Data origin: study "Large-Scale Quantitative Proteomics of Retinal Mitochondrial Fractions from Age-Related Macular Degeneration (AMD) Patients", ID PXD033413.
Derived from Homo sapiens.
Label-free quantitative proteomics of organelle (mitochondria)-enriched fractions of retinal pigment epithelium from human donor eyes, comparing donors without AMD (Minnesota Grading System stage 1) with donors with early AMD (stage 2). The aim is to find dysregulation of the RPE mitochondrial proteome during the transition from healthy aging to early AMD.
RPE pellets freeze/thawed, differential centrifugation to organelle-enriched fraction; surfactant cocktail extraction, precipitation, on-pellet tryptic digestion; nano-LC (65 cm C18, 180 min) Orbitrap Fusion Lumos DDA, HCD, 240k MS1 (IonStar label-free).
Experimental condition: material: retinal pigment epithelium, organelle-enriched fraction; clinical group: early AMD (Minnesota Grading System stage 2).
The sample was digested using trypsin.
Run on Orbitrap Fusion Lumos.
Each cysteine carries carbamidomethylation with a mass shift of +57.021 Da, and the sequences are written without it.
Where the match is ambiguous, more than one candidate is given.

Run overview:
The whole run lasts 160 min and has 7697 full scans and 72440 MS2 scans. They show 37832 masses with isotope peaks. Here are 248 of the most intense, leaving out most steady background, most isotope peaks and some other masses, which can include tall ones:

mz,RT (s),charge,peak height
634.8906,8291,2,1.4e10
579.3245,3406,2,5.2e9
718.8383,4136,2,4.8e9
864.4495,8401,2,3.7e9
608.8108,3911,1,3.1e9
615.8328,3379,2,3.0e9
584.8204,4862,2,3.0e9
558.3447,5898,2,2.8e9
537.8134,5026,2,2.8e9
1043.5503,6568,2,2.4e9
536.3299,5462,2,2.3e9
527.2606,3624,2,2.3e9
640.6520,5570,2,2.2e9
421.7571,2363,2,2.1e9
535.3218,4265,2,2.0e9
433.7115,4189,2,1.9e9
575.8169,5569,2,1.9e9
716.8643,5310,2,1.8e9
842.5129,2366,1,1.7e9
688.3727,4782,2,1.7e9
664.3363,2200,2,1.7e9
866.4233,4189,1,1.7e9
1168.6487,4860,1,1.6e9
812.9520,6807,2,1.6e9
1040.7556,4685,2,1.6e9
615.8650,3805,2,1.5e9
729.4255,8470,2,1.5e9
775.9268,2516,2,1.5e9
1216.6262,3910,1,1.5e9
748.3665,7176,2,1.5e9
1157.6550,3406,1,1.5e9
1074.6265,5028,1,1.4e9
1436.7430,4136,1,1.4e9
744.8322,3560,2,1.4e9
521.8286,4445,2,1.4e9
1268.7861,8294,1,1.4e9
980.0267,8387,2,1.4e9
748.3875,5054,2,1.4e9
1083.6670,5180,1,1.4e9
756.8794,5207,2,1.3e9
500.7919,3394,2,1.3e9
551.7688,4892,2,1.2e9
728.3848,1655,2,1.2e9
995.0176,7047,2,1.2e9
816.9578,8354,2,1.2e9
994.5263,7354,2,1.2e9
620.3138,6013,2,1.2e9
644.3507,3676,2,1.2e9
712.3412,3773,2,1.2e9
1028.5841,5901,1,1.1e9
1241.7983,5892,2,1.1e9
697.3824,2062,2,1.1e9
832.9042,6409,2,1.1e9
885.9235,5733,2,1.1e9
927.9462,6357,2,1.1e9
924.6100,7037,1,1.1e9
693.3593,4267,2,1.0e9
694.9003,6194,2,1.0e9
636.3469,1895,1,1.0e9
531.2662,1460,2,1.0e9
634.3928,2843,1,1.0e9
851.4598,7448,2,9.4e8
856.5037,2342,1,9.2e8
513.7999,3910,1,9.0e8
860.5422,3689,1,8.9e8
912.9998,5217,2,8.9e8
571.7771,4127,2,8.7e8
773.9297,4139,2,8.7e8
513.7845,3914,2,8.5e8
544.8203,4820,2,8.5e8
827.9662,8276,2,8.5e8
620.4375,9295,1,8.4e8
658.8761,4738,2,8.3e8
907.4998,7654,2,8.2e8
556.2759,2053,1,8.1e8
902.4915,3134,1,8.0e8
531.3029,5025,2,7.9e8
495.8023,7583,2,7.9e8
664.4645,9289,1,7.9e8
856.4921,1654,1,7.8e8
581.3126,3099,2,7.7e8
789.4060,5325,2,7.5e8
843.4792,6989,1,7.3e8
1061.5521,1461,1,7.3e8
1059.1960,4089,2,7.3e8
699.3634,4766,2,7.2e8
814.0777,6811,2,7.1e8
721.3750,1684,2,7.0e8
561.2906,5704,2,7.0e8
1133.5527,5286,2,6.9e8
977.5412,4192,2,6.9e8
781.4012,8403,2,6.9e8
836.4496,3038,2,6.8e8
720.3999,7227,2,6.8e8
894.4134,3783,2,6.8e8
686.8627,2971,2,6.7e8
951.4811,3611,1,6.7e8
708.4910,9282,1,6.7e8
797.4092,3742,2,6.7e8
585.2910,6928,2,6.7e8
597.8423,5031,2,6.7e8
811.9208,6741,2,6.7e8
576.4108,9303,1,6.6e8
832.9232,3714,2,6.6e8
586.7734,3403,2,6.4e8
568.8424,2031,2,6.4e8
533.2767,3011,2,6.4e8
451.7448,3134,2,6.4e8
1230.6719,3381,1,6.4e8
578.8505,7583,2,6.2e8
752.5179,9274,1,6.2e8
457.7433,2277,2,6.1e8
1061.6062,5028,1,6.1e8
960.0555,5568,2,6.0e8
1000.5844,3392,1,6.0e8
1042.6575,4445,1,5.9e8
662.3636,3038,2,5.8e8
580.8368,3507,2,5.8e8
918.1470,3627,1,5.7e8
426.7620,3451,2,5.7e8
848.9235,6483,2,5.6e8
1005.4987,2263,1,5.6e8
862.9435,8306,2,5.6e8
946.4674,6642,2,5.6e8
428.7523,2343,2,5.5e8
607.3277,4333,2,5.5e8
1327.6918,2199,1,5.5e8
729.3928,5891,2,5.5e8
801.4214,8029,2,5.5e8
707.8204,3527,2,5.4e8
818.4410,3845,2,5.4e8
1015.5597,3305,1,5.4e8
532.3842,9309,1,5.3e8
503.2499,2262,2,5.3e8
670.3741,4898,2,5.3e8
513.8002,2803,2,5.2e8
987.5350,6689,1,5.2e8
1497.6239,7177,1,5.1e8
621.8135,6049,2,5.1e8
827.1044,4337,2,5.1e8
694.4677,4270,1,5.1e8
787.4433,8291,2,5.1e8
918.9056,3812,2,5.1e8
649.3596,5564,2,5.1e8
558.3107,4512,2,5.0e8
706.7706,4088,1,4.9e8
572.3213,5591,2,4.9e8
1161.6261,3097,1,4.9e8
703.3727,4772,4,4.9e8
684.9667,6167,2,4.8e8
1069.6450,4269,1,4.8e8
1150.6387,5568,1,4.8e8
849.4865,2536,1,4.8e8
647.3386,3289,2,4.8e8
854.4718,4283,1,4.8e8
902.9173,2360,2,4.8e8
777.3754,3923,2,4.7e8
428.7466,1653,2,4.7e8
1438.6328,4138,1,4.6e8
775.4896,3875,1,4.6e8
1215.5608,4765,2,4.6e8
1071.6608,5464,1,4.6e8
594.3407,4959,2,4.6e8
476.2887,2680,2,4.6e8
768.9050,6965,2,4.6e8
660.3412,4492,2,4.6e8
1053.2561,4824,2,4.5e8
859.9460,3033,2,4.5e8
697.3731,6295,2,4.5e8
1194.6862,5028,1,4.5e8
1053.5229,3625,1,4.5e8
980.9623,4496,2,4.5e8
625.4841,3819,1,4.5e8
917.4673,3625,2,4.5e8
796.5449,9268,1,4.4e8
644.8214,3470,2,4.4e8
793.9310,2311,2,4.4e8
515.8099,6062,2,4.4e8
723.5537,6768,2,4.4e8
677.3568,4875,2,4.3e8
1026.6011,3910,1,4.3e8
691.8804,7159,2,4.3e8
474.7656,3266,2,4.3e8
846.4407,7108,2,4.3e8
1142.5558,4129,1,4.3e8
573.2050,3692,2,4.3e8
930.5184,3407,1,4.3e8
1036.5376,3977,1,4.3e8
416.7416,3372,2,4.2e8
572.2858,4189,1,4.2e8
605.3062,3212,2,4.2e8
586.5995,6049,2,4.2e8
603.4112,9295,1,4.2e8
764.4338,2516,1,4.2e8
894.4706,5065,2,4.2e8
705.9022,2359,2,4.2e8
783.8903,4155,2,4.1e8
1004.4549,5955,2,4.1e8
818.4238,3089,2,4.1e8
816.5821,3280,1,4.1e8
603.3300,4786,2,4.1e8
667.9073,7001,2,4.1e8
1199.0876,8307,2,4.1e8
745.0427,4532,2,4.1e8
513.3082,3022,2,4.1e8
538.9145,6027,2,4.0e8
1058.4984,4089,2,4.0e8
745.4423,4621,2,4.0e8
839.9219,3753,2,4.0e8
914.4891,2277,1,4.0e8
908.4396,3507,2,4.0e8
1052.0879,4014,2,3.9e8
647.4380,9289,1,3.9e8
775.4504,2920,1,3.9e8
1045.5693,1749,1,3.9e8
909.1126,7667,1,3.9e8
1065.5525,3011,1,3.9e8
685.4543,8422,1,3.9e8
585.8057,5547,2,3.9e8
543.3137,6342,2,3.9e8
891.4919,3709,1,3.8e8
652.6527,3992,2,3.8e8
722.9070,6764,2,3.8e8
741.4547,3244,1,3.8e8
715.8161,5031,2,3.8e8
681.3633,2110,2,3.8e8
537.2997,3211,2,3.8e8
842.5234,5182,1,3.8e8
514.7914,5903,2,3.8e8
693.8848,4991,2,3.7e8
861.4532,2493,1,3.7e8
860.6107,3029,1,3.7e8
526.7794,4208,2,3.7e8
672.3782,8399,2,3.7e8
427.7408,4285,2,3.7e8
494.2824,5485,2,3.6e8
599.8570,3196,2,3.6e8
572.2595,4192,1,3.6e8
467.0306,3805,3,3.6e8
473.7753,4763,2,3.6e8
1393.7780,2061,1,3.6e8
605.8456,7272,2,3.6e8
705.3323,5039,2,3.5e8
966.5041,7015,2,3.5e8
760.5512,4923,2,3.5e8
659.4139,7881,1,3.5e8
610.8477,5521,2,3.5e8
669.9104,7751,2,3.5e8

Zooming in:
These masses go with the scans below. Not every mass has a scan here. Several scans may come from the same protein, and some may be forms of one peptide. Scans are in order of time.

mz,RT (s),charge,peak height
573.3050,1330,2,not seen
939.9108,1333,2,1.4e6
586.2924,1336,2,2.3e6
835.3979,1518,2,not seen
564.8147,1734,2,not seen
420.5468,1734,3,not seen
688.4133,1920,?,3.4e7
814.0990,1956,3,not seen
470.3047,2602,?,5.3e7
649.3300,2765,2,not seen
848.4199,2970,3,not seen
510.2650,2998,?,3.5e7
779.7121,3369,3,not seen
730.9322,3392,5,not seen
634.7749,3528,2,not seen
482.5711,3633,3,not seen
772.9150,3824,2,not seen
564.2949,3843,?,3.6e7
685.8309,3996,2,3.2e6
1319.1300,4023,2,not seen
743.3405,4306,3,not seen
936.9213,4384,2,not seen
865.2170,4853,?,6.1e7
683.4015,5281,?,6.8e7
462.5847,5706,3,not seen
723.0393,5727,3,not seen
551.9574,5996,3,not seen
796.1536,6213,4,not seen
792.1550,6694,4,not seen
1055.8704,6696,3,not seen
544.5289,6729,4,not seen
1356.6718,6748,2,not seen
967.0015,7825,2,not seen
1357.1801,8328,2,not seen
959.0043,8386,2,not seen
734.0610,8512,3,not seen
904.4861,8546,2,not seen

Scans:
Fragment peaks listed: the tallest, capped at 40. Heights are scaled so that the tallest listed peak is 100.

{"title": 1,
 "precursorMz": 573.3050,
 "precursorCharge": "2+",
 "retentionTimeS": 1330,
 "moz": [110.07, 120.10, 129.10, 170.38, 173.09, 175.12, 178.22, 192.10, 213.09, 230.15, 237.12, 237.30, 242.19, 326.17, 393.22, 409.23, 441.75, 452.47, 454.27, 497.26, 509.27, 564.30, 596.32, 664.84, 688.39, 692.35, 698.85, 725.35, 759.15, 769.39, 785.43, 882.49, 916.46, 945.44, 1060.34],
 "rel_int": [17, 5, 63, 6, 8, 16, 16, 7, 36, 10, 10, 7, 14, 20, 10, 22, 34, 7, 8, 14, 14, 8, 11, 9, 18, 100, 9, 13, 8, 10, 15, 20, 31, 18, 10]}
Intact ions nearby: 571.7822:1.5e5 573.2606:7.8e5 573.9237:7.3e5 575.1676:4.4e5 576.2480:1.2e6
Best candidate: PDLKPADHPR
Posterior probability: 98%
Source protein: Protein C-mannosyl-transferase DPY19L3 (DPY19L3, Q6ZPD9)
Peak annotations: 175.12 y1, 409.23 y3, 692.35 y6, 213.09 b2, 326.17 b3, 454.27 b4, 564.30 precursor-H2O^2+, 110.07 imm. H

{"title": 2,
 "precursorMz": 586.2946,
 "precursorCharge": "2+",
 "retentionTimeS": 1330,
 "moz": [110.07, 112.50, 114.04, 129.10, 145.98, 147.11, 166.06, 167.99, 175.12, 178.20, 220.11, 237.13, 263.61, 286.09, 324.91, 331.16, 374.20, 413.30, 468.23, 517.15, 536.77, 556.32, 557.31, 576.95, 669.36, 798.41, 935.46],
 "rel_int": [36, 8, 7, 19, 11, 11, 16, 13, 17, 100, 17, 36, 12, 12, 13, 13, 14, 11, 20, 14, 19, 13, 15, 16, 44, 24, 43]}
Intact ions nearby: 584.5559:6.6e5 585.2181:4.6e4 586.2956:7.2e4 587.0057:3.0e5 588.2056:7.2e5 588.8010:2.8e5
Best candidate: VHHEPQLSD[-18.0106]K
Posterior probability: 70%
Competing matches: VHHEPQLS[-18.0106]DK (prob. 20%)
The doubt is over which residue is modified.
Source protein: Calumenin (CALU, O43852)
Peak annotations for the leading candidate: 147.11 y1, 331.16 y3, 669.36 y6, 798.41 y7, 935.46 y8, 468.23 y8^2+, 536.77 y9^2+, 237.13 b2, 374.20 b3, 129.10 y1-H2O, 110.07 imm. H

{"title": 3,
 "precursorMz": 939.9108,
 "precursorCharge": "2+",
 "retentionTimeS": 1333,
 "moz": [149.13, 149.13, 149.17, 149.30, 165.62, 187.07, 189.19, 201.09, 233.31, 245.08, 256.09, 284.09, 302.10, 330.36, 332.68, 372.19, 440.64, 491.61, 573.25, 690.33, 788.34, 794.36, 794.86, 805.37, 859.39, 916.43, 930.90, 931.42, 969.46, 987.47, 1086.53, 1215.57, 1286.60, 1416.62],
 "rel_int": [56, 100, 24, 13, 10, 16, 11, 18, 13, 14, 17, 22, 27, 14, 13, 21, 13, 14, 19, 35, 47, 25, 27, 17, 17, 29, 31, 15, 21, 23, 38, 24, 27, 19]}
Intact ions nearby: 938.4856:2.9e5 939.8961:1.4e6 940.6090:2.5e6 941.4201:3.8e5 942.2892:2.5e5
Best candidate: KGEEESQKAVEAEGDEGS
Posterior probability: 90%
Source protein: Arrestin-C (ARR3, P36575)
Peak annotations: 573.25 b5, 788.34 b7, 916.43 b8, 987.47 b9, 1086.53 b10, 1215.57 b11, 1286.60 b12, 794.36 b15^2+, 969.46 b9-H2O, 930.90 precursor-H2O^2+, 302.10 internal EGD, 794.86 b15^2+ isotope

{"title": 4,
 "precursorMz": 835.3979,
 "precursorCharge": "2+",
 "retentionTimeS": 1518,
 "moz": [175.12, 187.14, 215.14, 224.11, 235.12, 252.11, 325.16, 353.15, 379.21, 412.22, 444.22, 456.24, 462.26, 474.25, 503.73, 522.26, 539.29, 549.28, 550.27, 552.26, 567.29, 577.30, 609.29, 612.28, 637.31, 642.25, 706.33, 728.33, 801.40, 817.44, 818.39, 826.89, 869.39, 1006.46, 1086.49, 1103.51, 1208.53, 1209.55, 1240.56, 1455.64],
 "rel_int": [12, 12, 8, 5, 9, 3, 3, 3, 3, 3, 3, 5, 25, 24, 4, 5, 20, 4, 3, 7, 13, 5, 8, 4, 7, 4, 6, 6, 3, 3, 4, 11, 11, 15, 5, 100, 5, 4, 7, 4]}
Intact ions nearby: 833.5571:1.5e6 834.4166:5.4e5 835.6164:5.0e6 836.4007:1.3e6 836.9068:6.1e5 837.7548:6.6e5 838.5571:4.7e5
Best candidate: TLTNHPHYEDSSLR
Posterior probability: 99%
Source protein: Protein C-mannosyl-transferase DPY19L3 (DPY19L3, Q6ZPD9)
Peak annotations: 175.12 y1, 462.26 y4, 577.30 y5, 706.33 y6, 869.39 y7, 1006.46 y8, 503.73 y8^2+, 1103.51 y9, 552.26 y9^2+, 1240.56 y10, 1455.64 y12, 728.33 y12^2+, 215.14 b2, 567.29 b5, 801.40 b7, 1208.53 b10, 1086.49 y9-NH3, 412.22 b4-H2O, 549.28 b5-H2O, 550.27 b5-NH3, 187.14 a2, 539.29 a5, 826.89 precursor-NH3^2+, 224.11 internal NH-CO, 235.12 internal HP, 252.11 internal NH, 353.15 internal TNH, 642.25 internal PHYED

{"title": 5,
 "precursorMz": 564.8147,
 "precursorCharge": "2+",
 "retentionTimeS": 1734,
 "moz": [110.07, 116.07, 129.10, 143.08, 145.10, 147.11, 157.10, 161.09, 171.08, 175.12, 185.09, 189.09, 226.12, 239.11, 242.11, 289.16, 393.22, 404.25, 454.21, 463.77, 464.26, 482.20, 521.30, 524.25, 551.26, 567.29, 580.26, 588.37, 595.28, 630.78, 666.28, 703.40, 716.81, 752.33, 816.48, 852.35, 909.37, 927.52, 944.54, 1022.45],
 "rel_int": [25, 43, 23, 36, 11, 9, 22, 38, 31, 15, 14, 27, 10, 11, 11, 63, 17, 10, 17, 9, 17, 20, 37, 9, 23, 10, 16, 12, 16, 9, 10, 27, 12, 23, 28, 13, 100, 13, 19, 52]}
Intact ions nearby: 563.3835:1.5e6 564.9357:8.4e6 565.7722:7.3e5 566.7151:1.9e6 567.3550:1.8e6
Best candidate: SPQLDALKEK
Posterior probability: 99%
Source protein: Endoplasmic reticulum metallopeptidase 1 (ERMP1, Q7Z2K6)
Peak annotations: 147.11 y1, 404.25 y3, 588.37 y5, 703.40 y6, 816.48 y7, 944.54 y8, 521.30 y9^2+, 185.09 b2, 129.10 y1-H2O, 927.52 y8-NH3, 463.77 y8-H2O^2+, 464.26 y8-NH3^2+, 157.10 a2

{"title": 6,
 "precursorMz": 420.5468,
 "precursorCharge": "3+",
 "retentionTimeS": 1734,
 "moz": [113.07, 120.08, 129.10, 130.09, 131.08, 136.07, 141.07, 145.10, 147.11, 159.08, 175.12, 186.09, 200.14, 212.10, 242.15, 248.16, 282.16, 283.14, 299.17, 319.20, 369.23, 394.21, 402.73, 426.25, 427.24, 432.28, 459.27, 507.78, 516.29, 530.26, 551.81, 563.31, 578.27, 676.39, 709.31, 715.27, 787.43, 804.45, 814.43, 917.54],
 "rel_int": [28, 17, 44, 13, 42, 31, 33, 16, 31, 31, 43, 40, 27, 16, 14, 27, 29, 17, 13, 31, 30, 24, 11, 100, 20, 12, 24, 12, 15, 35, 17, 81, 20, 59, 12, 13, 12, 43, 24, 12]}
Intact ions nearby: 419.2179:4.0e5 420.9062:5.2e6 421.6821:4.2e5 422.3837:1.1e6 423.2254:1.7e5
Best candidate: MADKD[-18.0106]GDLIATK
Posterior probability: 20%
Competing matches: MADKDGD[-18.0106]LIATK (prob. 15%)
The doubt is over which residue is modified.
Source protein: Calumenin (CALU, O43852), if the peptide is right
Peak annotations for the leading candidate: 147.11 y1, 248.16 y2, 319.20 y3, 432.28 y4, 814.43 y8, 715.27 b7, 129.10 y1-H2O, 130.09 y1-NH3

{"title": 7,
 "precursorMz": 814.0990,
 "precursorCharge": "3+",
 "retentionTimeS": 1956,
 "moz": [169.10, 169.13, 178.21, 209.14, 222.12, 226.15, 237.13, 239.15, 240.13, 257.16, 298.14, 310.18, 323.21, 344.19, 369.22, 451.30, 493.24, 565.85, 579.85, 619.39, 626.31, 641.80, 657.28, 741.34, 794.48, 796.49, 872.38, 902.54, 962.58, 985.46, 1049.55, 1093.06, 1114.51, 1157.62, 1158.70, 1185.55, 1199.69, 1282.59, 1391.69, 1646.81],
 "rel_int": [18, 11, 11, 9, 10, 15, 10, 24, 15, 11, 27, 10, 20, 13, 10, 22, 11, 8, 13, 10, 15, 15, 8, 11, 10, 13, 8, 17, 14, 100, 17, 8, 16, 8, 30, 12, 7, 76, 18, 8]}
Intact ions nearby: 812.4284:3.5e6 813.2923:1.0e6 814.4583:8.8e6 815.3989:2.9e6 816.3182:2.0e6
Best candidate: KQSPPKKPAPVPAEPFDNTTYK
Posterior probability: 99%
Source protein: NADH dehydrogenase [ubiquinone] flavoprotein 3, mitochondrial (NDUFV3, P56181)
Peak annotations: 310.18 y2, 626.31 y5, 741.34 y6, 985.46 y8, 493.24 y8^2+, 1114.51 y9, 1185.55 y10, 1282.59 y11, 641.80 y11^2+, 1646.81 y15, 257.16 b2, 344.19 b3, 794.48 b7, 962.58 b9, 1158.70 b11, 579.85 b11^2+, 239.15 b2-H2O, 240.13 b2-NH3, 169.10 internal PA, 226.15 internal PK, 298.14 internal PAE, 323.21 internal PPK, 451.30 internal PPKK, 619.39 internal PPKKPA

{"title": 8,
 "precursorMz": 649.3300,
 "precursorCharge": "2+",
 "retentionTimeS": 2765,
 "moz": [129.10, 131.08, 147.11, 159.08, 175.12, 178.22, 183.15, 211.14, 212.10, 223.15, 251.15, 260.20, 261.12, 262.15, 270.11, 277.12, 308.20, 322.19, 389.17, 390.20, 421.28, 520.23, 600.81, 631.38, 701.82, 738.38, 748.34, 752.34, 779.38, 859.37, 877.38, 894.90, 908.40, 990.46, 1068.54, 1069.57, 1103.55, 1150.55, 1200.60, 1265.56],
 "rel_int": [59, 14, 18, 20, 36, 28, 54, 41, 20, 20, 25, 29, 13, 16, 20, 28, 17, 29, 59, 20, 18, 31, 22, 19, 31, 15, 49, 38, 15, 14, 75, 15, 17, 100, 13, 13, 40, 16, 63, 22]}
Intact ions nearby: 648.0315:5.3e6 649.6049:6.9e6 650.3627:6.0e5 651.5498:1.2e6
Best candidate: PPIIEGNMEAAR
Posterior probability: 99%
Source protein: Contactin-1 (CNTN1, Q12860)
Peak annotations: 175.12 y1, 748.34 y7, 877.38 y8, 990.46 y9, 1103.55 y10, 1200.60 y11, 600.81 y11^2+, 308.20 b3, 421.28 b4, 859.37 y8-H2O

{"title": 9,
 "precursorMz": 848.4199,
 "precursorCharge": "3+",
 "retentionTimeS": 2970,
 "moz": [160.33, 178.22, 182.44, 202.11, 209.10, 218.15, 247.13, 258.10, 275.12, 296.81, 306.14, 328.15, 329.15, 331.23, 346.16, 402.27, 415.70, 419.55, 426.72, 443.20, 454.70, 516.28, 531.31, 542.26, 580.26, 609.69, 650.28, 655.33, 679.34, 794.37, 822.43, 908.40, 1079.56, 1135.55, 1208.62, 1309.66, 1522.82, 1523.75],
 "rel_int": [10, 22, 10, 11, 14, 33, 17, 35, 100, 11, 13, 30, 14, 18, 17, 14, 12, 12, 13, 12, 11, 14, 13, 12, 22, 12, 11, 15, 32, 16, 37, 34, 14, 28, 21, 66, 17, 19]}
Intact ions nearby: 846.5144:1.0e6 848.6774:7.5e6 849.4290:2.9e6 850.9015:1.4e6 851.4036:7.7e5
Best candidate: HHAAYVNN[+0.9840]LNVTEEKYQEALAK
Posterior probability: 75%
Competing matches: HHAAYVN[+0.9840]NLNVTEEKYQEALAK (prob. 20%)
The doubt is over which residue is modified.
Source protein: Superoxide dismutase [Mn], mitochondrial (SOD2, P04179)
Peak annotations for the leading candidate: 218.15 y2, 331.23 y3, 402.27 y4, 531.31 y5, 822.43 y7, 1079.56 y9, 1208.62 y10, 1309.66 y11, 655.33 y11^2+, 275.12 b2, 346.16 b3, 209.10 b4^2+, 580.26 b5, 679.34 b6, 908.40 b8, 454.70 b8^2+, 1135.55 b10, 328.15 b3-H2O, 247.13 a2, 306.14 internal AAY, 329.15 internal VNN[+0.9840], 443.20 internal HAAY

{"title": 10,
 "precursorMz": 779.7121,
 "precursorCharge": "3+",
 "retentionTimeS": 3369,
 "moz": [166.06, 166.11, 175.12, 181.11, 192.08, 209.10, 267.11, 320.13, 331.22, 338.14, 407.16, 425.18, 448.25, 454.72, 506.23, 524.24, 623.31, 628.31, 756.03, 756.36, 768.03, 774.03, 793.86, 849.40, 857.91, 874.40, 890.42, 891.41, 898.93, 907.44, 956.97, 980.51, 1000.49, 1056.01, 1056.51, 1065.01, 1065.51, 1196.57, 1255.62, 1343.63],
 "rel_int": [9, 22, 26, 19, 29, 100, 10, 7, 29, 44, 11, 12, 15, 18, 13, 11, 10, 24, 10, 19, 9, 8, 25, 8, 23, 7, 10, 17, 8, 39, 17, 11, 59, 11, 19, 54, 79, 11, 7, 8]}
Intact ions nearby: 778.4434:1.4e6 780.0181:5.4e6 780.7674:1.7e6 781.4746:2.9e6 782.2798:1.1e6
Best candidate: AHESVVKSEDFSLPAYMDRR
Posterior probability: 99%
Source protein: Cytochrome c oxidase subunit 4 isoform 1, mitochondrial (COX4I1, P13073)
Peak annotations: 175.12 y1, 331.22 y2, 166.11 y2^2+, 454.72 y7^2+, 1255.62 y10, 628.31 y10^2+, 793.86 y13^2+, 857.91 y14^2+, 907.44 y15^2+, 956.97 y16^2+, 1000.49 y17^2+, 1065.01 y18^2+, 756.03 y19^3+, 209.10 b2, 338.14 b3, 425.18 b4, 524.24 b5, 623.31 b6, 890.42 y7-H2O, 891.41 y7-NH3, 849.40 y14-NH3^2+, 898.93 y15-NH3^2+, 1056.01 y18-H2O^2+, 1056.51 y18-NH3^2+, 320.13 b3-H2O, 407.16 b4-H2O, 506.23 b5-H2O, 181.11 a2, 774.03 precursor-NH3^3+, 267.11 internal HE, 756.36 y19^3+ isotope, 1065.51 y18^2+ isotope

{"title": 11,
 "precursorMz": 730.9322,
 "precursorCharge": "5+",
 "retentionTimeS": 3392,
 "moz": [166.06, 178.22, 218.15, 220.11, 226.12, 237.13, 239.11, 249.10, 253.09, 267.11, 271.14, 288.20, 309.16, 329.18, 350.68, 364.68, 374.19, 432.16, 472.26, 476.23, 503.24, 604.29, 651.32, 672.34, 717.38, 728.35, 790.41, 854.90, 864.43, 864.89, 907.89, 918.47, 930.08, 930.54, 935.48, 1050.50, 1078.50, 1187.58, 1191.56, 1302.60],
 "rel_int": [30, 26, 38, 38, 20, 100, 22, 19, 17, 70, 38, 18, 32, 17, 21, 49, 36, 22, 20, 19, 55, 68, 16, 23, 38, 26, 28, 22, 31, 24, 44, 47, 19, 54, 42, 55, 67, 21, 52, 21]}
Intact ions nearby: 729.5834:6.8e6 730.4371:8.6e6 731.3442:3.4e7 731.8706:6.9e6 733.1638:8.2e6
Best candidate: VHHEPQLSDKVHN[+0.9840]DAQSFDYDHDAFLGAEEAK
Posterior probability: 80%
Source protein: Calumenin (CALU, O43852), if the peptide is right
Peak annotations: 218.15 y2, 476.23 y4, 604.29 y6, 717.38 y7, 935.48 y9, 1050.50 y10, 1187.58 y11, 1302.60 y12, 907.89 y16^2+, 237.13 b2, 374.19 b3, 503.24 b4, 728.35 b6, 364.68 b6^2+, 854.90 b15^2+, 329.18 y3-H2O, 350.68 y7-NH3^2+, 918.47 y9-NH3, 226.12 internal PQ, 239.11 internal HE-CO, 249.10 internal HE-H2O, 253.09 internal HN[+0.9840], 267.11 internal HE

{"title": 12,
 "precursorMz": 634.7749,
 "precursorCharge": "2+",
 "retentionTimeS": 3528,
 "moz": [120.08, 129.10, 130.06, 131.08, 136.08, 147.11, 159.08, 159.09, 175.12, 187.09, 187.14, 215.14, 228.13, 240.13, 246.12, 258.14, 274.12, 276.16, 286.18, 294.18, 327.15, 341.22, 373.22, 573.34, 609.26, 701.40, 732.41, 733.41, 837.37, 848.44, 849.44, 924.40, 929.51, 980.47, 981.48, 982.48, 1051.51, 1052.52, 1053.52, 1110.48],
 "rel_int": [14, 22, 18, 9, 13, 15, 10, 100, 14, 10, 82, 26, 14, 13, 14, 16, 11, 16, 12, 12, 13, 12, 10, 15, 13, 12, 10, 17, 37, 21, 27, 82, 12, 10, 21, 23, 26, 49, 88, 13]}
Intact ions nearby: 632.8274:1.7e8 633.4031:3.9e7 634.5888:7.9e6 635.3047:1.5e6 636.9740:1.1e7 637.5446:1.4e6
Best candidate: ASWSS[+27.9949]LSMDEK
Posterior probability: 85%
Source protein: Cytochrome c oxidase subunit 4 isoform 1, mitochondrial (COX4I1, P13073)
Peak annotations: 147.11 y1, 276.16 y2, 609.26 y5, 837.37 y7, 924.40 y8, 1110.48 y9, 159.08 b2, 129.10 y1-H2O, 258.14 y2-H2O, 327.15 b3-H2O, 131.08 a2, 159.09 imm. W

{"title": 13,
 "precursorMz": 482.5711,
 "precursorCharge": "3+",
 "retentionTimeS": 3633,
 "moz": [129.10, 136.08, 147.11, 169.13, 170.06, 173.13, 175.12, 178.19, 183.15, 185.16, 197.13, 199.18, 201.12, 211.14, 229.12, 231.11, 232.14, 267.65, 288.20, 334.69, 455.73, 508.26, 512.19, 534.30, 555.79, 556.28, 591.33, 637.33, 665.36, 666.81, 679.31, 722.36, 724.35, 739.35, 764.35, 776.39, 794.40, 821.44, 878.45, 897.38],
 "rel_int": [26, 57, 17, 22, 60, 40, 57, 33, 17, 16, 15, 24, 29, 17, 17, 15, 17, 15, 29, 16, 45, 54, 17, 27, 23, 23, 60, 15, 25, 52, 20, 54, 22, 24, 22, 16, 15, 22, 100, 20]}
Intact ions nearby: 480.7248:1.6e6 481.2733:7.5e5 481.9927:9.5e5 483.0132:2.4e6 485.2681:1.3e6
Best candidate: IDAMHGVMGPYVR
Posterior probability: 99%
Source protein: Phosphoglucomutase-like protein 5 (PGM5, Q15124)
Peak annotations: 175.12 y1, 534.30 y4, 267.65 y4^2+, 591.33 y5, 722.36 y6, 821.44 y7, 878.45 y8, 508.26 y9^2+, 666.81 y12^2+, 229.12 b2, 201.12 a2, 136.08 imm. Y

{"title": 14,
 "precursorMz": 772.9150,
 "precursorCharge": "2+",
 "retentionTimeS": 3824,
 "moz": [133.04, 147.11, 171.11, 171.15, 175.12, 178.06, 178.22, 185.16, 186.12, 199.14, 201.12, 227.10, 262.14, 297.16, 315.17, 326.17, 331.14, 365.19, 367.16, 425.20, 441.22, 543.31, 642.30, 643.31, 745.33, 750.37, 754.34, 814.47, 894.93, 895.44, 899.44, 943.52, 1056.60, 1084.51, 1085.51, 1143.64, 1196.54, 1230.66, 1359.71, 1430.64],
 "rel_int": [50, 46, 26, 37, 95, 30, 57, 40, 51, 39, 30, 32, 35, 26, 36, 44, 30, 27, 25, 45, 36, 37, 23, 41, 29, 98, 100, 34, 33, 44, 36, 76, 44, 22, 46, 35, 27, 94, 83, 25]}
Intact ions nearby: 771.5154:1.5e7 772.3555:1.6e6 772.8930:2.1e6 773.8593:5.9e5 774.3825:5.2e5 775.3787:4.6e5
Best candidate: GKESSIENEIAVLR
Posterior probability: 99%
Source protein: Calcium/calmodulin-dependent protein kinase type 1D (CAMK1D, Q8IU85)
Peak annotations: 175.12 y1, 814.47 y7, 943.52 y8, 1056.60 y9, 1143.64 y10, 1230.66 y11, 1359.71 y12, 186.12 b2, 315.17 b3, 297.16 b3-H2O

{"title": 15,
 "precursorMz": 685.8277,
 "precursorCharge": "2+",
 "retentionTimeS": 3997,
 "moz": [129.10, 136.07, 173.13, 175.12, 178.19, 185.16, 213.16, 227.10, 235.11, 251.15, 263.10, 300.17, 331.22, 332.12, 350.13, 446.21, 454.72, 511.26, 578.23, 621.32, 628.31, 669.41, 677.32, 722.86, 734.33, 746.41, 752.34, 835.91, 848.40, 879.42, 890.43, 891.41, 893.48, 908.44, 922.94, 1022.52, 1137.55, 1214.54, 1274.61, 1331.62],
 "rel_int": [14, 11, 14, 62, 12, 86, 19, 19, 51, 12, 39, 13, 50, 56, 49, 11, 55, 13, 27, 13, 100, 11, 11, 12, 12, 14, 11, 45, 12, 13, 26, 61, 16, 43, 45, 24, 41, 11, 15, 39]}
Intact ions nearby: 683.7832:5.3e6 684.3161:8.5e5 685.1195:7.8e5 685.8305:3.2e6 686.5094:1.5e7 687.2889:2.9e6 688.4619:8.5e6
Compared with scan 10, the neutral mass is about 966.47 Da lighter. Recurring here: that scan's y1, y2, y7^2+ and y10^2+.
Best candidate: DFSLPAYMDRR
Posterior probability: 99%
Source protein: Cytochrome c oxidase subunit 4 isoform 1, mitochondrial (COX4I1, P13073)
Peak annotations: 175.12 y1, 331.22 y2, 908.44 y7, 454.72 y7^2+, 511.26 y8^2+, 628.31 y10^2+, 263.10 b2, 350.13 b3, 890.43 y7-H2O, 891.41 y7-NH3, 446.21 y7-NH3^2+, 332.12 b3-H2O, 235.11 a2, 677.32 precursor-NH3^2+, 578.23 internal PAYMD, 734.33 internal PAYMDR, 136.07 imm. Y

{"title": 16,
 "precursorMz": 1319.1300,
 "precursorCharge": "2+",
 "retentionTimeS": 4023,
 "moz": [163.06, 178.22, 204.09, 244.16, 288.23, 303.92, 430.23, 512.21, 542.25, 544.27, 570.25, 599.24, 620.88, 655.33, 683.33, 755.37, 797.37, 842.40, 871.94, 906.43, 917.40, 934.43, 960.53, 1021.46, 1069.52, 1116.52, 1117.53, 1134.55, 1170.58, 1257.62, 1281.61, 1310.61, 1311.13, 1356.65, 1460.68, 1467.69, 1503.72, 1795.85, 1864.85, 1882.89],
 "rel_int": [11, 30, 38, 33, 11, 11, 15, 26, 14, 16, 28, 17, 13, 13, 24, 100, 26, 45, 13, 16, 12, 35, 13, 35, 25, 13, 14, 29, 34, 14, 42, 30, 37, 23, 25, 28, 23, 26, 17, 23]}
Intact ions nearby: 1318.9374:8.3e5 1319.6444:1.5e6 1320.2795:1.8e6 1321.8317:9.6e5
Best candidate: FNGGGHINHSIFWTNLSPNGGGEPK
Posterior probability: 99%
Source protein: Superoxide dismutase [Mn], mitochondrial (SOD2, P04179)
Peak annotations: 244.16 y2, 430.23 y4, 544.27 y6, 755.37 y8, 842.40 y9, 1069.52 y11, 1170.58 y12, 1356.65 y13, 1503.72 y14, 570.25 b6, 683.33 b7, 797.37 b8, 934.43 b9, 1021.46 b10, 1134.55 b11, 1281.61 b12, 1467.69 b13, 1795.85 b16, 1882.89 b17, 917.40 b9-NH3, 1116.52 b11-H2O, 1117.53 b11-NH3, 655.33 a7, 906.43 a9, 1310.61 precursor-NH3^2+, 512.21 internal PNGGGE

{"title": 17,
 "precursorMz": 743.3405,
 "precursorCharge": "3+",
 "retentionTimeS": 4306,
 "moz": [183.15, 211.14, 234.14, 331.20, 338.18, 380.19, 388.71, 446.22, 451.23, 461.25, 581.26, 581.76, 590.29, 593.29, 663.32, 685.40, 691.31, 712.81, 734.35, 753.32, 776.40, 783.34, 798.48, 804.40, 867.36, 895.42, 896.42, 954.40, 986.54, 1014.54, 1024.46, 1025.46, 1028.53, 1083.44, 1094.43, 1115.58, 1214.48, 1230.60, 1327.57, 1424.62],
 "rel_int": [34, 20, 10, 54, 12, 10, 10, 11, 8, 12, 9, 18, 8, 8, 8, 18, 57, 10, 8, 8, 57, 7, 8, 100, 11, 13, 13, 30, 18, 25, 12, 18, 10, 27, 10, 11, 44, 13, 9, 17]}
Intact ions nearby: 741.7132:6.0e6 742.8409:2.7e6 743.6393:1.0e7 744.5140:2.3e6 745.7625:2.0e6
Best candidate: YREANGLPIMESNCFDPSK
Posterior probability: 99%
Source protein: NADH dehydrogenase [ubiquinone] 1 beta subcomplex subunit 11, mitochondrial (NDUFB11, Q9NX14)
Peak annotations: 234.14 y2, 331.20 y3, 446.22 y4, 593.29 y5, 753.32 y6, 867.36 y7, 954.40 y8, 1083.44 y9, 1214.48 y10, 1327.57 y11, 1424.62 y12, 712.81 y12^2+, 691.31 b6, 804.40 b7, 451.23 b8^2+, 1014.54 b9, 1024.46 y18-NH3^2+, 663.32 a6, 776.40 a7, 986.54 a9, 183.15 internal LP-CO, 211.14 internal LP

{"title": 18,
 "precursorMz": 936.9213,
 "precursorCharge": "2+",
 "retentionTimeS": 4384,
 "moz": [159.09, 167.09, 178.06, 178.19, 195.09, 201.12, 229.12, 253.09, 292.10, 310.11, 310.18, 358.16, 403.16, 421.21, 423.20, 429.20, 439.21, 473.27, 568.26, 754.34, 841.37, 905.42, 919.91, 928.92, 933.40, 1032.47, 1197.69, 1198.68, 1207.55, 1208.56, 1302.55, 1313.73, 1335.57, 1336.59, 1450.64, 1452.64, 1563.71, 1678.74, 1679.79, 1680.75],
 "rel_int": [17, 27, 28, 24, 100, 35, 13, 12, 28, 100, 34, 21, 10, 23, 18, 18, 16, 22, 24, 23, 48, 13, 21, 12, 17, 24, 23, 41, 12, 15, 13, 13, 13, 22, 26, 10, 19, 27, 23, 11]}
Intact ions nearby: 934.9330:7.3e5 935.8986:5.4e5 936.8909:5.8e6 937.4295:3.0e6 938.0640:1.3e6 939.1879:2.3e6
Best candidate: GHDLNED[-18.0106]GLVSWEEYK
Posterior probability: 85%
Source protein: Calumenin (CALU, O43852)
Peak annotations: 310.18 y2, 439.21 y3, 568.26 y4, 754.34 y5, 841.37 y6, 1207.55 y10, 1336.59 y11, 1450.64 y12, 1563.71 y13, 1678.74 y14, 195.09 b2, 310.11 b3, 423.20 b4, 933.40 b9, 1032.47 b10, 421.21 y3-H2O, 292.10 b3-H2O, 167.09 a2, 201.12 internal DL-CO, 229.12 internal DL, 253.09 internal HD, 403.16 internal SWE, 159.09 imm. W, 1208.56 y10 isotope

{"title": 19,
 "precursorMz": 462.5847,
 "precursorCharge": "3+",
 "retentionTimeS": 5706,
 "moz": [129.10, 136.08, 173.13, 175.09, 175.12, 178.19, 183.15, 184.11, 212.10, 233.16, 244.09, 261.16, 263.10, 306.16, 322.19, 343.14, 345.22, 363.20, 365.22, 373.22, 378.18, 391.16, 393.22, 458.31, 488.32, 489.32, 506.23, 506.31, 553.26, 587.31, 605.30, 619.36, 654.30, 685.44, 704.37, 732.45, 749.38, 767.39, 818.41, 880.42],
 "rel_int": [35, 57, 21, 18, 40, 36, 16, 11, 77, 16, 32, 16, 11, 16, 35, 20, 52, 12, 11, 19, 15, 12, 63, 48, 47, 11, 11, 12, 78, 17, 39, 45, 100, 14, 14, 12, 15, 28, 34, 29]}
Best candidate: KLFVMLTCAFR
Posterior probability: 99%
Source protein: Arrestin-C (ARR3, P36575)
Peak annotations: 175.12 y1, 322.19 y2, 393.22 y3, 553.26 y4, 654.30 y5, 767.39 y6, 488.32 b4, 619.36 b5, 732.45 b6, 749.38 y6-H2O, 880.42 y7-H2O, 233.16 internal LF-CO, 261.16 internal LF

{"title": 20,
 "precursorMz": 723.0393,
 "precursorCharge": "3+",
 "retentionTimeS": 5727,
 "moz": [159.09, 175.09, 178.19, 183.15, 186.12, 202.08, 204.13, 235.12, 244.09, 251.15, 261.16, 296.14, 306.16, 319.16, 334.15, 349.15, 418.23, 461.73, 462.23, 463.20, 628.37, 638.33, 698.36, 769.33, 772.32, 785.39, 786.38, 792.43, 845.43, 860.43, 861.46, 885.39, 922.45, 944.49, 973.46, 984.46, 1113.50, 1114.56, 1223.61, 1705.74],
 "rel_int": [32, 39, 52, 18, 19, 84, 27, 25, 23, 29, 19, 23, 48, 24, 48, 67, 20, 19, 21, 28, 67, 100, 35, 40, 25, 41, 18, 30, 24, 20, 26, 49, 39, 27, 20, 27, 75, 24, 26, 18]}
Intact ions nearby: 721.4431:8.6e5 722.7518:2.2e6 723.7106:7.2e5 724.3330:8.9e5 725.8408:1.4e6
Best candidate: SNFVHLFVSTLHFPHEQK
Posterior probability: 99%
Source protein: Torsin-1B (TOR1B, O14657)
Peak annotations: 638.33 y5, 785.39 y6, 922.45 y7, 461.73 y7^2+, 1223.61 y10, 202.08 b2, 349.15 b3, 698.36 b6, 845.43 b7, 944.49 b8, 1114.56 b10-H2O, 462.23 y7^2+ isotope

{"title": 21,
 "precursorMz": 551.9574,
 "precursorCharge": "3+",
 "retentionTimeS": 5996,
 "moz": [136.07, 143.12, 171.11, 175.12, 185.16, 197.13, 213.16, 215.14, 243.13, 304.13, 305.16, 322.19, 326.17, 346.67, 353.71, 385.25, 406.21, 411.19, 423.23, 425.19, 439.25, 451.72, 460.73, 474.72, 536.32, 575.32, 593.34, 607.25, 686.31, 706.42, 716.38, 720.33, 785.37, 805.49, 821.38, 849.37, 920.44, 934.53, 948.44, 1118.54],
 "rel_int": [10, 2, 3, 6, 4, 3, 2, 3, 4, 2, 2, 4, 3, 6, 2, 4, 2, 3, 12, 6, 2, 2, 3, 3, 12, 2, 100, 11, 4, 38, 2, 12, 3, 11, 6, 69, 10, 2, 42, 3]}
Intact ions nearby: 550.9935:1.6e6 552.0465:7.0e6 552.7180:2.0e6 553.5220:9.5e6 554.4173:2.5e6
Best candidate: YGRDDLEVIGLTFR
Posterior probability: 99%
Source protein: Arrestin-C (ARR3, P36575)
Peak annotations: 175.12 y1, 322.19 y2, 423.23 y3, 536.32 y4, 593.34 y5, 706.42 y6, 353.71 y6^2+, 805.49 y7, 934.53 y8, 607.25 b5, 304.13 b5^2+, 720.33 b6, 849.37 b7, 425.19 b7^2+, 948.44 b8, 474.72 b8^2+, 1118.54 b10, 305.16 y2-NH3, 406.21 y3-NH3, 575.32 y5-H2O, 821.38 a7, 920.44 a8, 143.12 internal IG-CO, 171.11 internal IG, 185.16 internal VI-CO, 197.13 internal LT-H2O, 213.16 internal VI, 215.14 internal LT, 243.13 internal LE, 136.07 imm. Y

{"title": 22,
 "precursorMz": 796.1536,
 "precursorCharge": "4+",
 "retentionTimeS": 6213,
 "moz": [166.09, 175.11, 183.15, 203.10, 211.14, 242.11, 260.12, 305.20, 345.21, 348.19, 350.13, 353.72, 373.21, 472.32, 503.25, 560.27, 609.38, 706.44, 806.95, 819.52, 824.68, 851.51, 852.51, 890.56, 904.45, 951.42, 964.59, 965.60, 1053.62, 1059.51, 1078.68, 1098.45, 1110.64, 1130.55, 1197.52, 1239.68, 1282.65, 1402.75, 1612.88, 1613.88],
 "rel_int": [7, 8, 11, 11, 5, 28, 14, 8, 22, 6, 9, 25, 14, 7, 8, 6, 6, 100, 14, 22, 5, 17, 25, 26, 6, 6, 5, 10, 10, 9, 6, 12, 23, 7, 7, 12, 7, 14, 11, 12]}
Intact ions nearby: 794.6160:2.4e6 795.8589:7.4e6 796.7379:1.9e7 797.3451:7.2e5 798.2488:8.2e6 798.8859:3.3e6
Best candidate: TTGIVM[+15.9949]D[-18.0106]SGDGVTHTVPIYEGYALPHAILR
Posterior probability: 10%
Competing matches: TTGIVM[+15.9949]DSGD[-18.0106]GVTHTVPIYEGYALPHAILR (prob. 10%); TTGIVM[+15.9949]DSGDGVT[-18.0106]HTVPIYEGYALPHAILR (prob. 5%); TTGIVM[+15.9949]DSGDGVTHT[-18.0106]VPIYEGYALPHAILR (prob. 5%)
The doubt is over which residue is modified.
Source protein: Actin, cytoplasmic 2 (ACTG1, P63261) (or a close relative), if the peptide is right
Peak annotations for the leading candidate: 472.32 y4, 609.38 y5, 305.20 y5^2+, 706.44 y6, 353.72 y6^2+, 819.52 y7, 890.56 y8, 1053.62 y9, 1110.64 y10, 1239.68 y11, 1402.75 y12, 1612.88 y14, 806.95 y14^2+, 203.10 b2, 260.12 b3, 373.21 b4, 242.11 b3-H2O, 175.11 a2, 345.21 a4, 183.15 internal PI-CO, 211.14 internal PI, 348.19 internal YAL, 350.13 internal YEG, 503.25 internal PIYE, 560.27 internal PIYEG, 1613.88 y14 isotope

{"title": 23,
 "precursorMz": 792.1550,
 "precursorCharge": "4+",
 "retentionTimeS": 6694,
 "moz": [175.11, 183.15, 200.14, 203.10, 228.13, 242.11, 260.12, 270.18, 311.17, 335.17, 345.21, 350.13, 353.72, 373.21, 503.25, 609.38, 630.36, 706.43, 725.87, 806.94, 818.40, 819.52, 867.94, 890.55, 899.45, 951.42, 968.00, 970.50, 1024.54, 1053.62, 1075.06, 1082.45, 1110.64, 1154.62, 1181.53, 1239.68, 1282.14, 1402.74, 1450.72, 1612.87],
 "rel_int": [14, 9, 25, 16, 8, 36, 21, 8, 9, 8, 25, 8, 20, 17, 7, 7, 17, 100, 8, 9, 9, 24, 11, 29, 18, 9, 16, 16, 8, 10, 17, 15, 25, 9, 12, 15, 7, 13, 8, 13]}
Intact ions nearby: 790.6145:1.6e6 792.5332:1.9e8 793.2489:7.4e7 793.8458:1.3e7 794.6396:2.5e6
Best candidate: TTGIVMD[-18.0106]SGDGVTHTVPIYEGYALPHAILR
Posterior probability: 15%
Competing matches: TTGIVMDSGD[-18.0106]GVTHTVPIYEGYALPHAILR (prob. 15%); TTGIVMDSGDGVTHT[-18.0106]VPIYEGYALPHAILR (prob. 5%); TTGIVMDSGDGVT[-18.0106]HTVPIYEGYALPHAILR (prob. 5%)
The doubt is over which residue is modified.
Source protein: Actin, cytoplasmic 2 (ACTG1, P63261) (or a close relative), if the peptide is right
Peak annotations for the leading candidate: 609.38 y5, 706.43 y6, 353.72 y6^2+, 819.52 y7, 890.55 y8, 1053.62 y9, 1110.64 y10, 1239.68 y11, 1402.74 y12, 1612.87 y14, 806.94 y14^2+, 1282.14 y24^2+, 203.10 b2, 260.12 b3, 373.21 b4, 242.11 b3-H2O, 175.11 a2, 345.21 a4, 270.18 internal GIV, 350.13 internal YEG, 503.25 internal PIYE

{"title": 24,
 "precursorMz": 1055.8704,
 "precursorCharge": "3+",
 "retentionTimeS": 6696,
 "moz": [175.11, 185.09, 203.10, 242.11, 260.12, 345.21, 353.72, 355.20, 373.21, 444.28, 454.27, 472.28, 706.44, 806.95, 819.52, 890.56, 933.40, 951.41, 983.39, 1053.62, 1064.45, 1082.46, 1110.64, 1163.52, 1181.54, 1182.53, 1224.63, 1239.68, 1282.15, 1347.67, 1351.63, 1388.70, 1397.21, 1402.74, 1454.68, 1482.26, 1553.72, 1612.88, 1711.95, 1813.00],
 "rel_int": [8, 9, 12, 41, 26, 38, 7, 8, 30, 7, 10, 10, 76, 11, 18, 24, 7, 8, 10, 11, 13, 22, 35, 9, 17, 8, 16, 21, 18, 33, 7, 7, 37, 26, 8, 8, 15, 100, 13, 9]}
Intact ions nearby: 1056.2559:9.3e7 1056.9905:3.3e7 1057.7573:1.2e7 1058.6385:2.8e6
Best candidate: TTGIVMDSGD[-18.0106]GVTHTVPIYEGYALPHAILR
Posterior probability: 50%
Competing matches: TTGIVMDSGDGVT[-18.0106]HTVPIYEGYALPHAILR (prob. 20%); TTGIVMDS[-18.0106]GDGVTHTVPIYEGYALPHAILR (prob. 15%)
The doubt is over which residue is modified.
Source protein: Actin, cytoplasmic 2 (ACTG1, P63261) (or a close relative), if the peptide is right
Peak annotations for the leading candidate: 706.44 y6, 353.72 y6^2+, 819.52 y7, 890.56 y8, 1053.62 y9, 1110.64 y10, 1239.68 y11, 1402.74 y12, 1612.88 y14, 806.95 y14^2+, 1711.95 y15, 1813.00 y16, 1224.63 y23^2+, 1282.15 y24^2+, 1397.21 y26^2+, 1482.26 y28^2+, 203.10 b2, 260.12 b3, 373.21 b4, 472.28 b5, 1553.72 b16, 1388.70 y26-NH3^2+, 185.09 b2-H2O, 242.11 b3-H2O, 355.20 b4-H2O, 454.27 b5-H2O, 175.11 a2, 345.21 a4, 444.28 a5

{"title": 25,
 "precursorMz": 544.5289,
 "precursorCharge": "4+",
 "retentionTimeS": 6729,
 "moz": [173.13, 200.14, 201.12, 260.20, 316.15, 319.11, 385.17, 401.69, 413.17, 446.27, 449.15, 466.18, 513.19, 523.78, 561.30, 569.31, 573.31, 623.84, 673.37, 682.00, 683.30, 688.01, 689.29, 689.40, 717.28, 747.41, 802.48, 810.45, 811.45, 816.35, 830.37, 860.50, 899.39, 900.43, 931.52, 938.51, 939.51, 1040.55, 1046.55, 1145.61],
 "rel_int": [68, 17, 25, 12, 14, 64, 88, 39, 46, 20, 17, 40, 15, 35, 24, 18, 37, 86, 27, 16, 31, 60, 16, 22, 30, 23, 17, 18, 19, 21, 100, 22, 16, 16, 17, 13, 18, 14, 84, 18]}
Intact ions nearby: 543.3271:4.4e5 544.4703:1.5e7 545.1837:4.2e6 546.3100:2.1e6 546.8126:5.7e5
Best candidate: ID[-18.0106]GDKDGFVTVDELKDWIK
Posterior probability: 30%
Competing matches: IDGD[-18.0106]KDGFVTVDELKDWIK (prob. 30%); IDGDKD[-18.0106]GFVTVDELKDWIK (prob. 30%)
The doubt is over which residue is modified.
Source protein: Calumenin (CALU, O43852)
Peak annotations for the leading candidate: 260.20 y2, 446.27 y3, 561.30 y4, 689.40 y5, 802.48 y6, 931.52 y7, 1046.55 y8, 523.78 y8^2+, 1145.61 y9, 573.31 y9^2+, 623.84 y10^2+, 673.37 y11^2+, 688.01 y18^3+, 683.30 b7, 830.37 b8, 173.13 internal VT-CO, 201.12 internal VT, 316.15 internal TVD

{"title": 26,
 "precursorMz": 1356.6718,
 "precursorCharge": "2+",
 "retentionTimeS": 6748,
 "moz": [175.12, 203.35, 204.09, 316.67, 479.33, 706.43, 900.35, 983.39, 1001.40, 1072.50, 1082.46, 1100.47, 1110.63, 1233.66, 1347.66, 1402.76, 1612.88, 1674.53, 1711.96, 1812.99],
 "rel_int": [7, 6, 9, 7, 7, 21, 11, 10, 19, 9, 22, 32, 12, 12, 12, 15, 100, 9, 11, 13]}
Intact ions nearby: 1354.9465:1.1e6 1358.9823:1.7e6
Best candidate: MDSGDGVTHTVPIYEGYALPHAILR
Posterior probability: 90%
Source protein: Actin, cytoplasmic 2 (ACTG1, P63261) (or a close relative)
Peak annotations: 175.12 y1, 706.43 y6, 1110.63 y10, 1402.76 y12, 1612.88 y14, 1711.96 y15, 1812.99 y16, 1233.66 y23^2+, 900.35 b9, 1001.40 b10, 1100.47 b11, 983.39 b10-H2O, 1082.46 b11-H2O, 1347.66 precursor-H2O^2+

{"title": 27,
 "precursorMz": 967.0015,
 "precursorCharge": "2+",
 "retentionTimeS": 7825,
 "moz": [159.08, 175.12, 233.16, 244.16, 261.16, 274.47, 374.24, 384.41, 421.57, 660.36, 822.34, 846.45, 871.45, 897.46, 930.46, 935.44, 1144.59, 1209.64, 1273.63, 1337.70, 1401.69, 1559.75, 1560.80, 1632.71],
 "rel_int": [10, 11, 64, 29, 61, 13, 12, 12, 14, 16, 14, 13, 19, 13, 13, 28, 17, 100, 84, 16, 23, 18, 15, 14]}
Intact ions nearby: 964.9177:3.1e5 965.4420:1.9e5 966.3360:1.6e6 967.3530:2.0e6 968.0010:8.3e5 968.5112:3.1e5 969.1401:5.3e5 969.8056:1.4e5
Best candidate: FLLSAQPLQLQAWM[+15.9949]DR
Posterior probability: 90%
Source protein: Arrestin-C (ARR3, P36575)
Peak annotations: 175.12 y1, 822.34 y6, 935.44 y7, 1273.63 y10, 1401.69 y11, 1559.75 y13, 261.16 b2, 374.24 b3, 660.36 b6, 1209.64 y10-CH4SO, 1337.70 y11-CH4SO, 233.16 a2, 159.08 internal SA

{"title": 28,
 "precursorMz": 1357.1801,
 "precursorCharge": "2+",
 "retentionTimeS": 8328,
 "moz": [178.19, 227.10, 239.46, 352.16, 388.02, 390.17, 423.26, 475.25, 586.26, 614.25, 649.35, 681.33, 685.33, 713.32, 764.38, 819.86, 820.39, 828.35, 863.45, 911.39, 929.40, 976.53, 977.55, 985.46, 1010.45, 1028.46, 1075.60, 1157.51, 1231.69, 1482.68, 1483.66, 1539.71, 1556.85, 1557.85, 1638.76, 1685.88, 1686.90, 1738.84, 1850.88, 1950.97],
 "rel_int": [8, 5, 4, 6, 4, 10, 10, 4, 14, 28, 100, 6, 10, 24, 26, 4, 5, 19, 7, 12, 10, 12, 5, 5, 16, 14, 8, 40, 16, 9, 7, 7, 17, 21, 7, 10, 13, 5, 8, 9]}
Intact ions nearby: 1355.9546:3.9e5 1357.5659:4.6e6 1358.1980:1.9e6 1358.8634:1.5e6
Best candidate: DFVDHVDTVEPIDGVVLVDPEYLK
Posterior probability: 99%
Source protein: Arrestin-C (ARR3, P36575)
Peak annotations: 423.26 y3, 649.35 y5, 764.38 y6, 863.45 y7, 976.53 y8, 1075.60 y9, 1231.69 y11, 1556.85 y14, 1685.88 y15, 614.25 b5, 713.32 b6, 828.35 b7, 929.40 b8, 1028.46 b9, 1157.51 b10, 1482.68 b13, 1539.71 b14, 1638.76 b15, 911.39 b8-H2O, 1010.45 b9-H2O, 586.26 a5, 227.10 internal EP, 390.17 internal PEY, 1557.85 y14 isotope

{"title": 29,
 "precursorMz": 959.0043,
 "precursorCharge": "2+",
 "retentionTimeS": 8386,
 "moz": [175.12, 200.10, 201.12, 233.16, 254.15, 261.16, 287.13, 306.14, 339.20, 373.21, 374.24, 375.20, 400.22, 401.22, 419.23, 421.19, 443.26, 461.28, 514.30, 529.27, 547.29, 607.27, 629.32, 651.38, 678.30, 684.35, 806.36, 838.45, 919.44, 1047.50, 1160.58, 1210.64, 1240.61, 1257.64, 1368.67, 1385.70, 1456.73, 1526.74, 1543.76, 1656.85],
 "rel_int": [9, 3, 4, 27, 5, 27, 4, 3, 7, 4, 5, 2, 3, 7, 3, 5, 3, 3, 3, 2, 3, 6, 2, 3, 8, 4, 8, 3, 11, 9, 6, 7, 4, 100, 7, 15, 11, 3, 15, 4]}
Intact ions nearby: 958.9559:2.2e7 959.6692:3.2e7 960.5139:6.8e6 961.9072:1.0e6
Compared with scan 27, this peptide measures about 15.99 Da lighter. The peaks in common include that scan's b2, b3 and y1. Shifted by that mass: that scan's y6 to 806.36, y7 to 919.44, y10 to 1257.64, y11 to 1385.70, y13 to 1543.76.
Best candidate: FLLSAQPLQLQAWMDR
Posterior probability: 99%
Source protein: Arrestin-C (ARR3, P36575)
Peak annotations: 175.12 y1, 421.19 y3, 607.27 y4, 678.30 y5, 806.36 y6, 919.44 y7, 1047.50 y8, 1160.58 y9, 1257.64 y10, 629.32 y10^2+, 1385.70 y11, 1456.73 y12, 1543.76 y13, 1656.85 y14, 261.16 b2, 374.24 b3, 461.28 b4, 1240.61 y10-NH3, 1368.67 y11-NH3, 684.35 y11-H2O^2+, 1526.74 y13-NH3, 443.26 b4-H2O, 514.30 b5-H2O, 233.16 a2, 200.10 internal AQ, 201.12 internal LS, 287.13 internal SAQ, 339.20 internal QPL, 400.22 internal LSAQ, 651.38 internal PLQLQA

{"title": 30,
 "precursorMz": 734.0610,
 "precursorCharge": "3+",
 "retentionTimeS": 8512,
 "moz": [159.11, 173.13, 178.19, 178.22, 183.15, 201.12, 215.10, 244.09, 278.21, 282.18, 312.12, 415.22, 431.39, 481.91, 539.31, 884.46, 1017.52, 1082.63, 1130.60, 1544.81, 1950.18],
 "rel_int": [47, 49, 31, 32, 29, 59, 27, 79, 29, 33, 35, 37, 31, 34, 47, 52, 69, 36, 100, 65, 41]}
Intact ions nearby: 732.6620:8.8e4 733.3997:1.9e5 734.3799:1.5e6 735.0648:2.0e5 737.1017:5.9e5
Best candidate: ISVDQITDVVLYSLDKYTK
Posterior probability: 90%
Source protein: Arrestin-C (ARR3, P36575)
Peak annotations: 539.31 y4, 1017.52 y8, 1130.60 y9, 1544.81 y13, 201.12 b2, 282.18 b3-H2O, 173.13 a2, 215.10 internal VD, 244.09 internal DQ

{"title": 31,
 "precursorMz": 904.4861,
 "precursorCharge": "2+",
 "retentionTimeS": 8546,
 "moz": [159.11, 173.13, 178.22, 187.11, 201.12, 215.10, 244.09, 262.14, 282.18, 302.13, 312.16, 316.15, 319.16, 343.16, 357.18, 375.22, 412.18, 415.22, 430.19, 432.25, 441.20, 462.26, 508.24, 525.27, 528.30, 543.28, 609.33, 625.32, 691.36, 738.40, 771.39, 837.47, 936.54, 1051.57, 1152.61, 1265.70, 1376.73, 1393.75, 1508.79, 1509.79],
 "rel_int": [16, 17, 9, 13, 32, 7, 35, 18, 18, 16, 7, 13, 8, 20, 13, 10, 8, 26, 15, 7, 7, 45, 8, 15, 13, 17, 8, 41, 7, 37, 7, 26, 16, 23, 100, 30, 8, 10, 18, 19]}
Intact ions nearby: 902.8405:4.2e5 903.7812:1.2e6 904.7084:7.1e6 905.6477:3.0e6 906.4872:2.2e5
Against scan 30, the neutral mass is about 392.20 Da lighter. Recurring here: scan 30's b2. Shifted by that mass: that scan's y8 to 625.32 (y5 here), y9 to 738.40 (y6 here), y13 to 1152.61 (y10 here).
Best candidate: ISVDQITDVVLYSLDK
Posterior probability: 99%
Source protein: Arrestin-C (ARR3, P36575)
Peak annotations: 262.14 y2, 375.22 y3, 462.26 y4, 625.32 y5, 738.40 y6, 837.47 y7, 936.54 y8, 1051.57 y9, 1152.61 y10, 1265.70 y11, 1393.75 y12, 1508.79 y13, 201.12 b2, 415.22 b4, 543.28 b5, 1376.73 y12-NH3, 282.18 b3-H2O, 525.27 b5-H2O, 173.13 a2, 159.11 internal SV-CO, 187.11 internal SV, 215.10 internal VD, 244.09 internal DQ, 302.13 internal SVD, 316.15 internal TDV, 343.16 internal VDQ, 357.18 internal DQI, 430.19 internal SVDQ, 1509.79 y13 isotope

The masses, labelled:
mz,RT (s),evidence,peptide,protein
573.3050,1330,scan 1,PDLKPADHPR,DPY19L3
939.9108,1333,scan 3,KGEEESQKAVEAEGDEGS,ARR3
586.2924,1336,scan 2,VHHEPQLSD[-18.0106]K (site uncertain),CALU
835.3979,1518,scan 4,TLTNHPHYEDSSLR,DPY19L3
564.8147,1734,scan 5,SPQLDALKEK,ERMP1
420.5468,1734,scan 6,MADKD[-18.0106]GDLIATK (only a guess),"CALU, if the peptide is right"
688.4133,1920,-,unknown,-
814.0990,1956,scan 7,KQSPPKKPAPVPAEPFDNTTYK,NDUFV3
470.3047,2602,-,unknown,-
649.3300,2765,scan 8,PPIIEGNMEAAR,CNTN1
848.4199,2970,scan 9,HHAAYVNN[+0.9840]LNVTEEKYQEALAK (site uncertain),SOD2
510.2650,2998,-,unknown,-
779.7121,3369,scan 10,AHESVVKSEDFSLPAYMDRR,COX4I1
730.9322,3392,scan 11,VHHEPQLSDKVHN[+0.9840]DAQSFDYDHDAFLGAEEAK (uncertain),"CALU, if the peptide is right"
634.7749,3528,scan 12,ASWSS[+27.9949]LSMDEK,COX4I1
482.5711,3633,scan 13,IDAMHGVMGPYVR,PGM5
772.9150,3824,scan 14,GKESSIENEIAVLR,CAMK1D
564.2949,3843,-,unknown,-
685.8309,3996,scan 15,DFSLPAYMDRR,COX4I1
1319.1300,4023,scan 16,FNGGGHINHSIFWTNLSPNGGGEPK,SOD2
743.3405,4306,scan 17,YREANGLPIMESNCFDPSK,NDUFB11
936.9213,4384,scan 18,GHDLNED[-18.0106]GLVSWEEYK,CALU
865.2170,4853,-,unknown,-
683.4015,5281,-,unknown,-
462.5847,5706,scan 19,KLFVMLTCAFR,ARR3
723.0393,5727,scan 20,SNFVHLFVSTLHFPHEQK,TOR1B
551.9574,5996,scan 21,YGRDDLEVIGLTFR,ARR3
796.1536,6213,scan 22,TTGIVM[+15.9949]D[-18.0106]SGDGVTHTVPIYEGYALPHAILR (only a guess),"ACTG1 (or a close relative), if the peptide is right"
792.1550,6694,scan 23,TTGIVMD[-18.0106]SGDGVTHTVPIYEGYALPHAILR (only a guess),"ACTG1 (or a close relative), if the peptide is right"
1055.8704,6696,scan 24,TTGIVMDSGD[-18.0106]GVTHTVPIYEGYALPHAILR (only a guess),"ACTG1 (or a close relative), if the peptide is right"
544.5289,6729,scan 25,ID[-18.0106]GDKDGFVTVDELKDWIK (site uncertain),CALU
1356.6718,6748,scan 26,MDSGDGVTHTVPIYEGYALPHAILR,ACTG1 (or a close relative)
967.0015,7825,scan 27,FLLSAQPLQLQAWM[+15.9949]DR,ARR3
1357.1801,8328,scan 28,DFVDHVDTVEPIDGVVLVDPEYLK,ARR3
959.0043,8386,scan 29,FLLSAQPLQLQAWMDR,ARR3
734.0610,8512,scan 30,ISVDQITDVVLYSLDKYTK,ARR3
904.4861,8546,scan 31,ISVDQITDVVLYSLDK,ARR3

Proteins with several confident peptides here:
- Scans 1 and 4: 2 peptides of Protein C-mannosyl-transferase DPY19L3 (DPY19L3, Q6ZPD9). These scans cover residues 592-605 and 673-682 of its 716 residues.
- Scans 2, 18 and 25: 3 peptides of Calumenin (CALU, O43852). These scans cover residues 28-37, 80-98 and 115-130 of its 315 residues. Scans 6 and 11 may belong here too.
- Scans 3, 19, 21, 27, 28, 29, 30 and 31: 7 peptides of Arrestin-C (ARR3, P36575). These scans cover residues 22-45, 48-72, 187-202, 230-248 and 371-388 of its 388 residues.
- Scans 9 and 16: 2 peptides of Superoxide dismutase [Mn], mitochondrial (SOD2, P04179). These scans cover residues 54-75 and 90-114 of its 222 residues.
- Scans 10, 12 and 15: 3 peptides of Cytochrome c oxidase subunit 4 isoform 1, mitochondrial (COX4I1, P13073). These scans cover residues 23-42 and 68-78 of its 169 residues.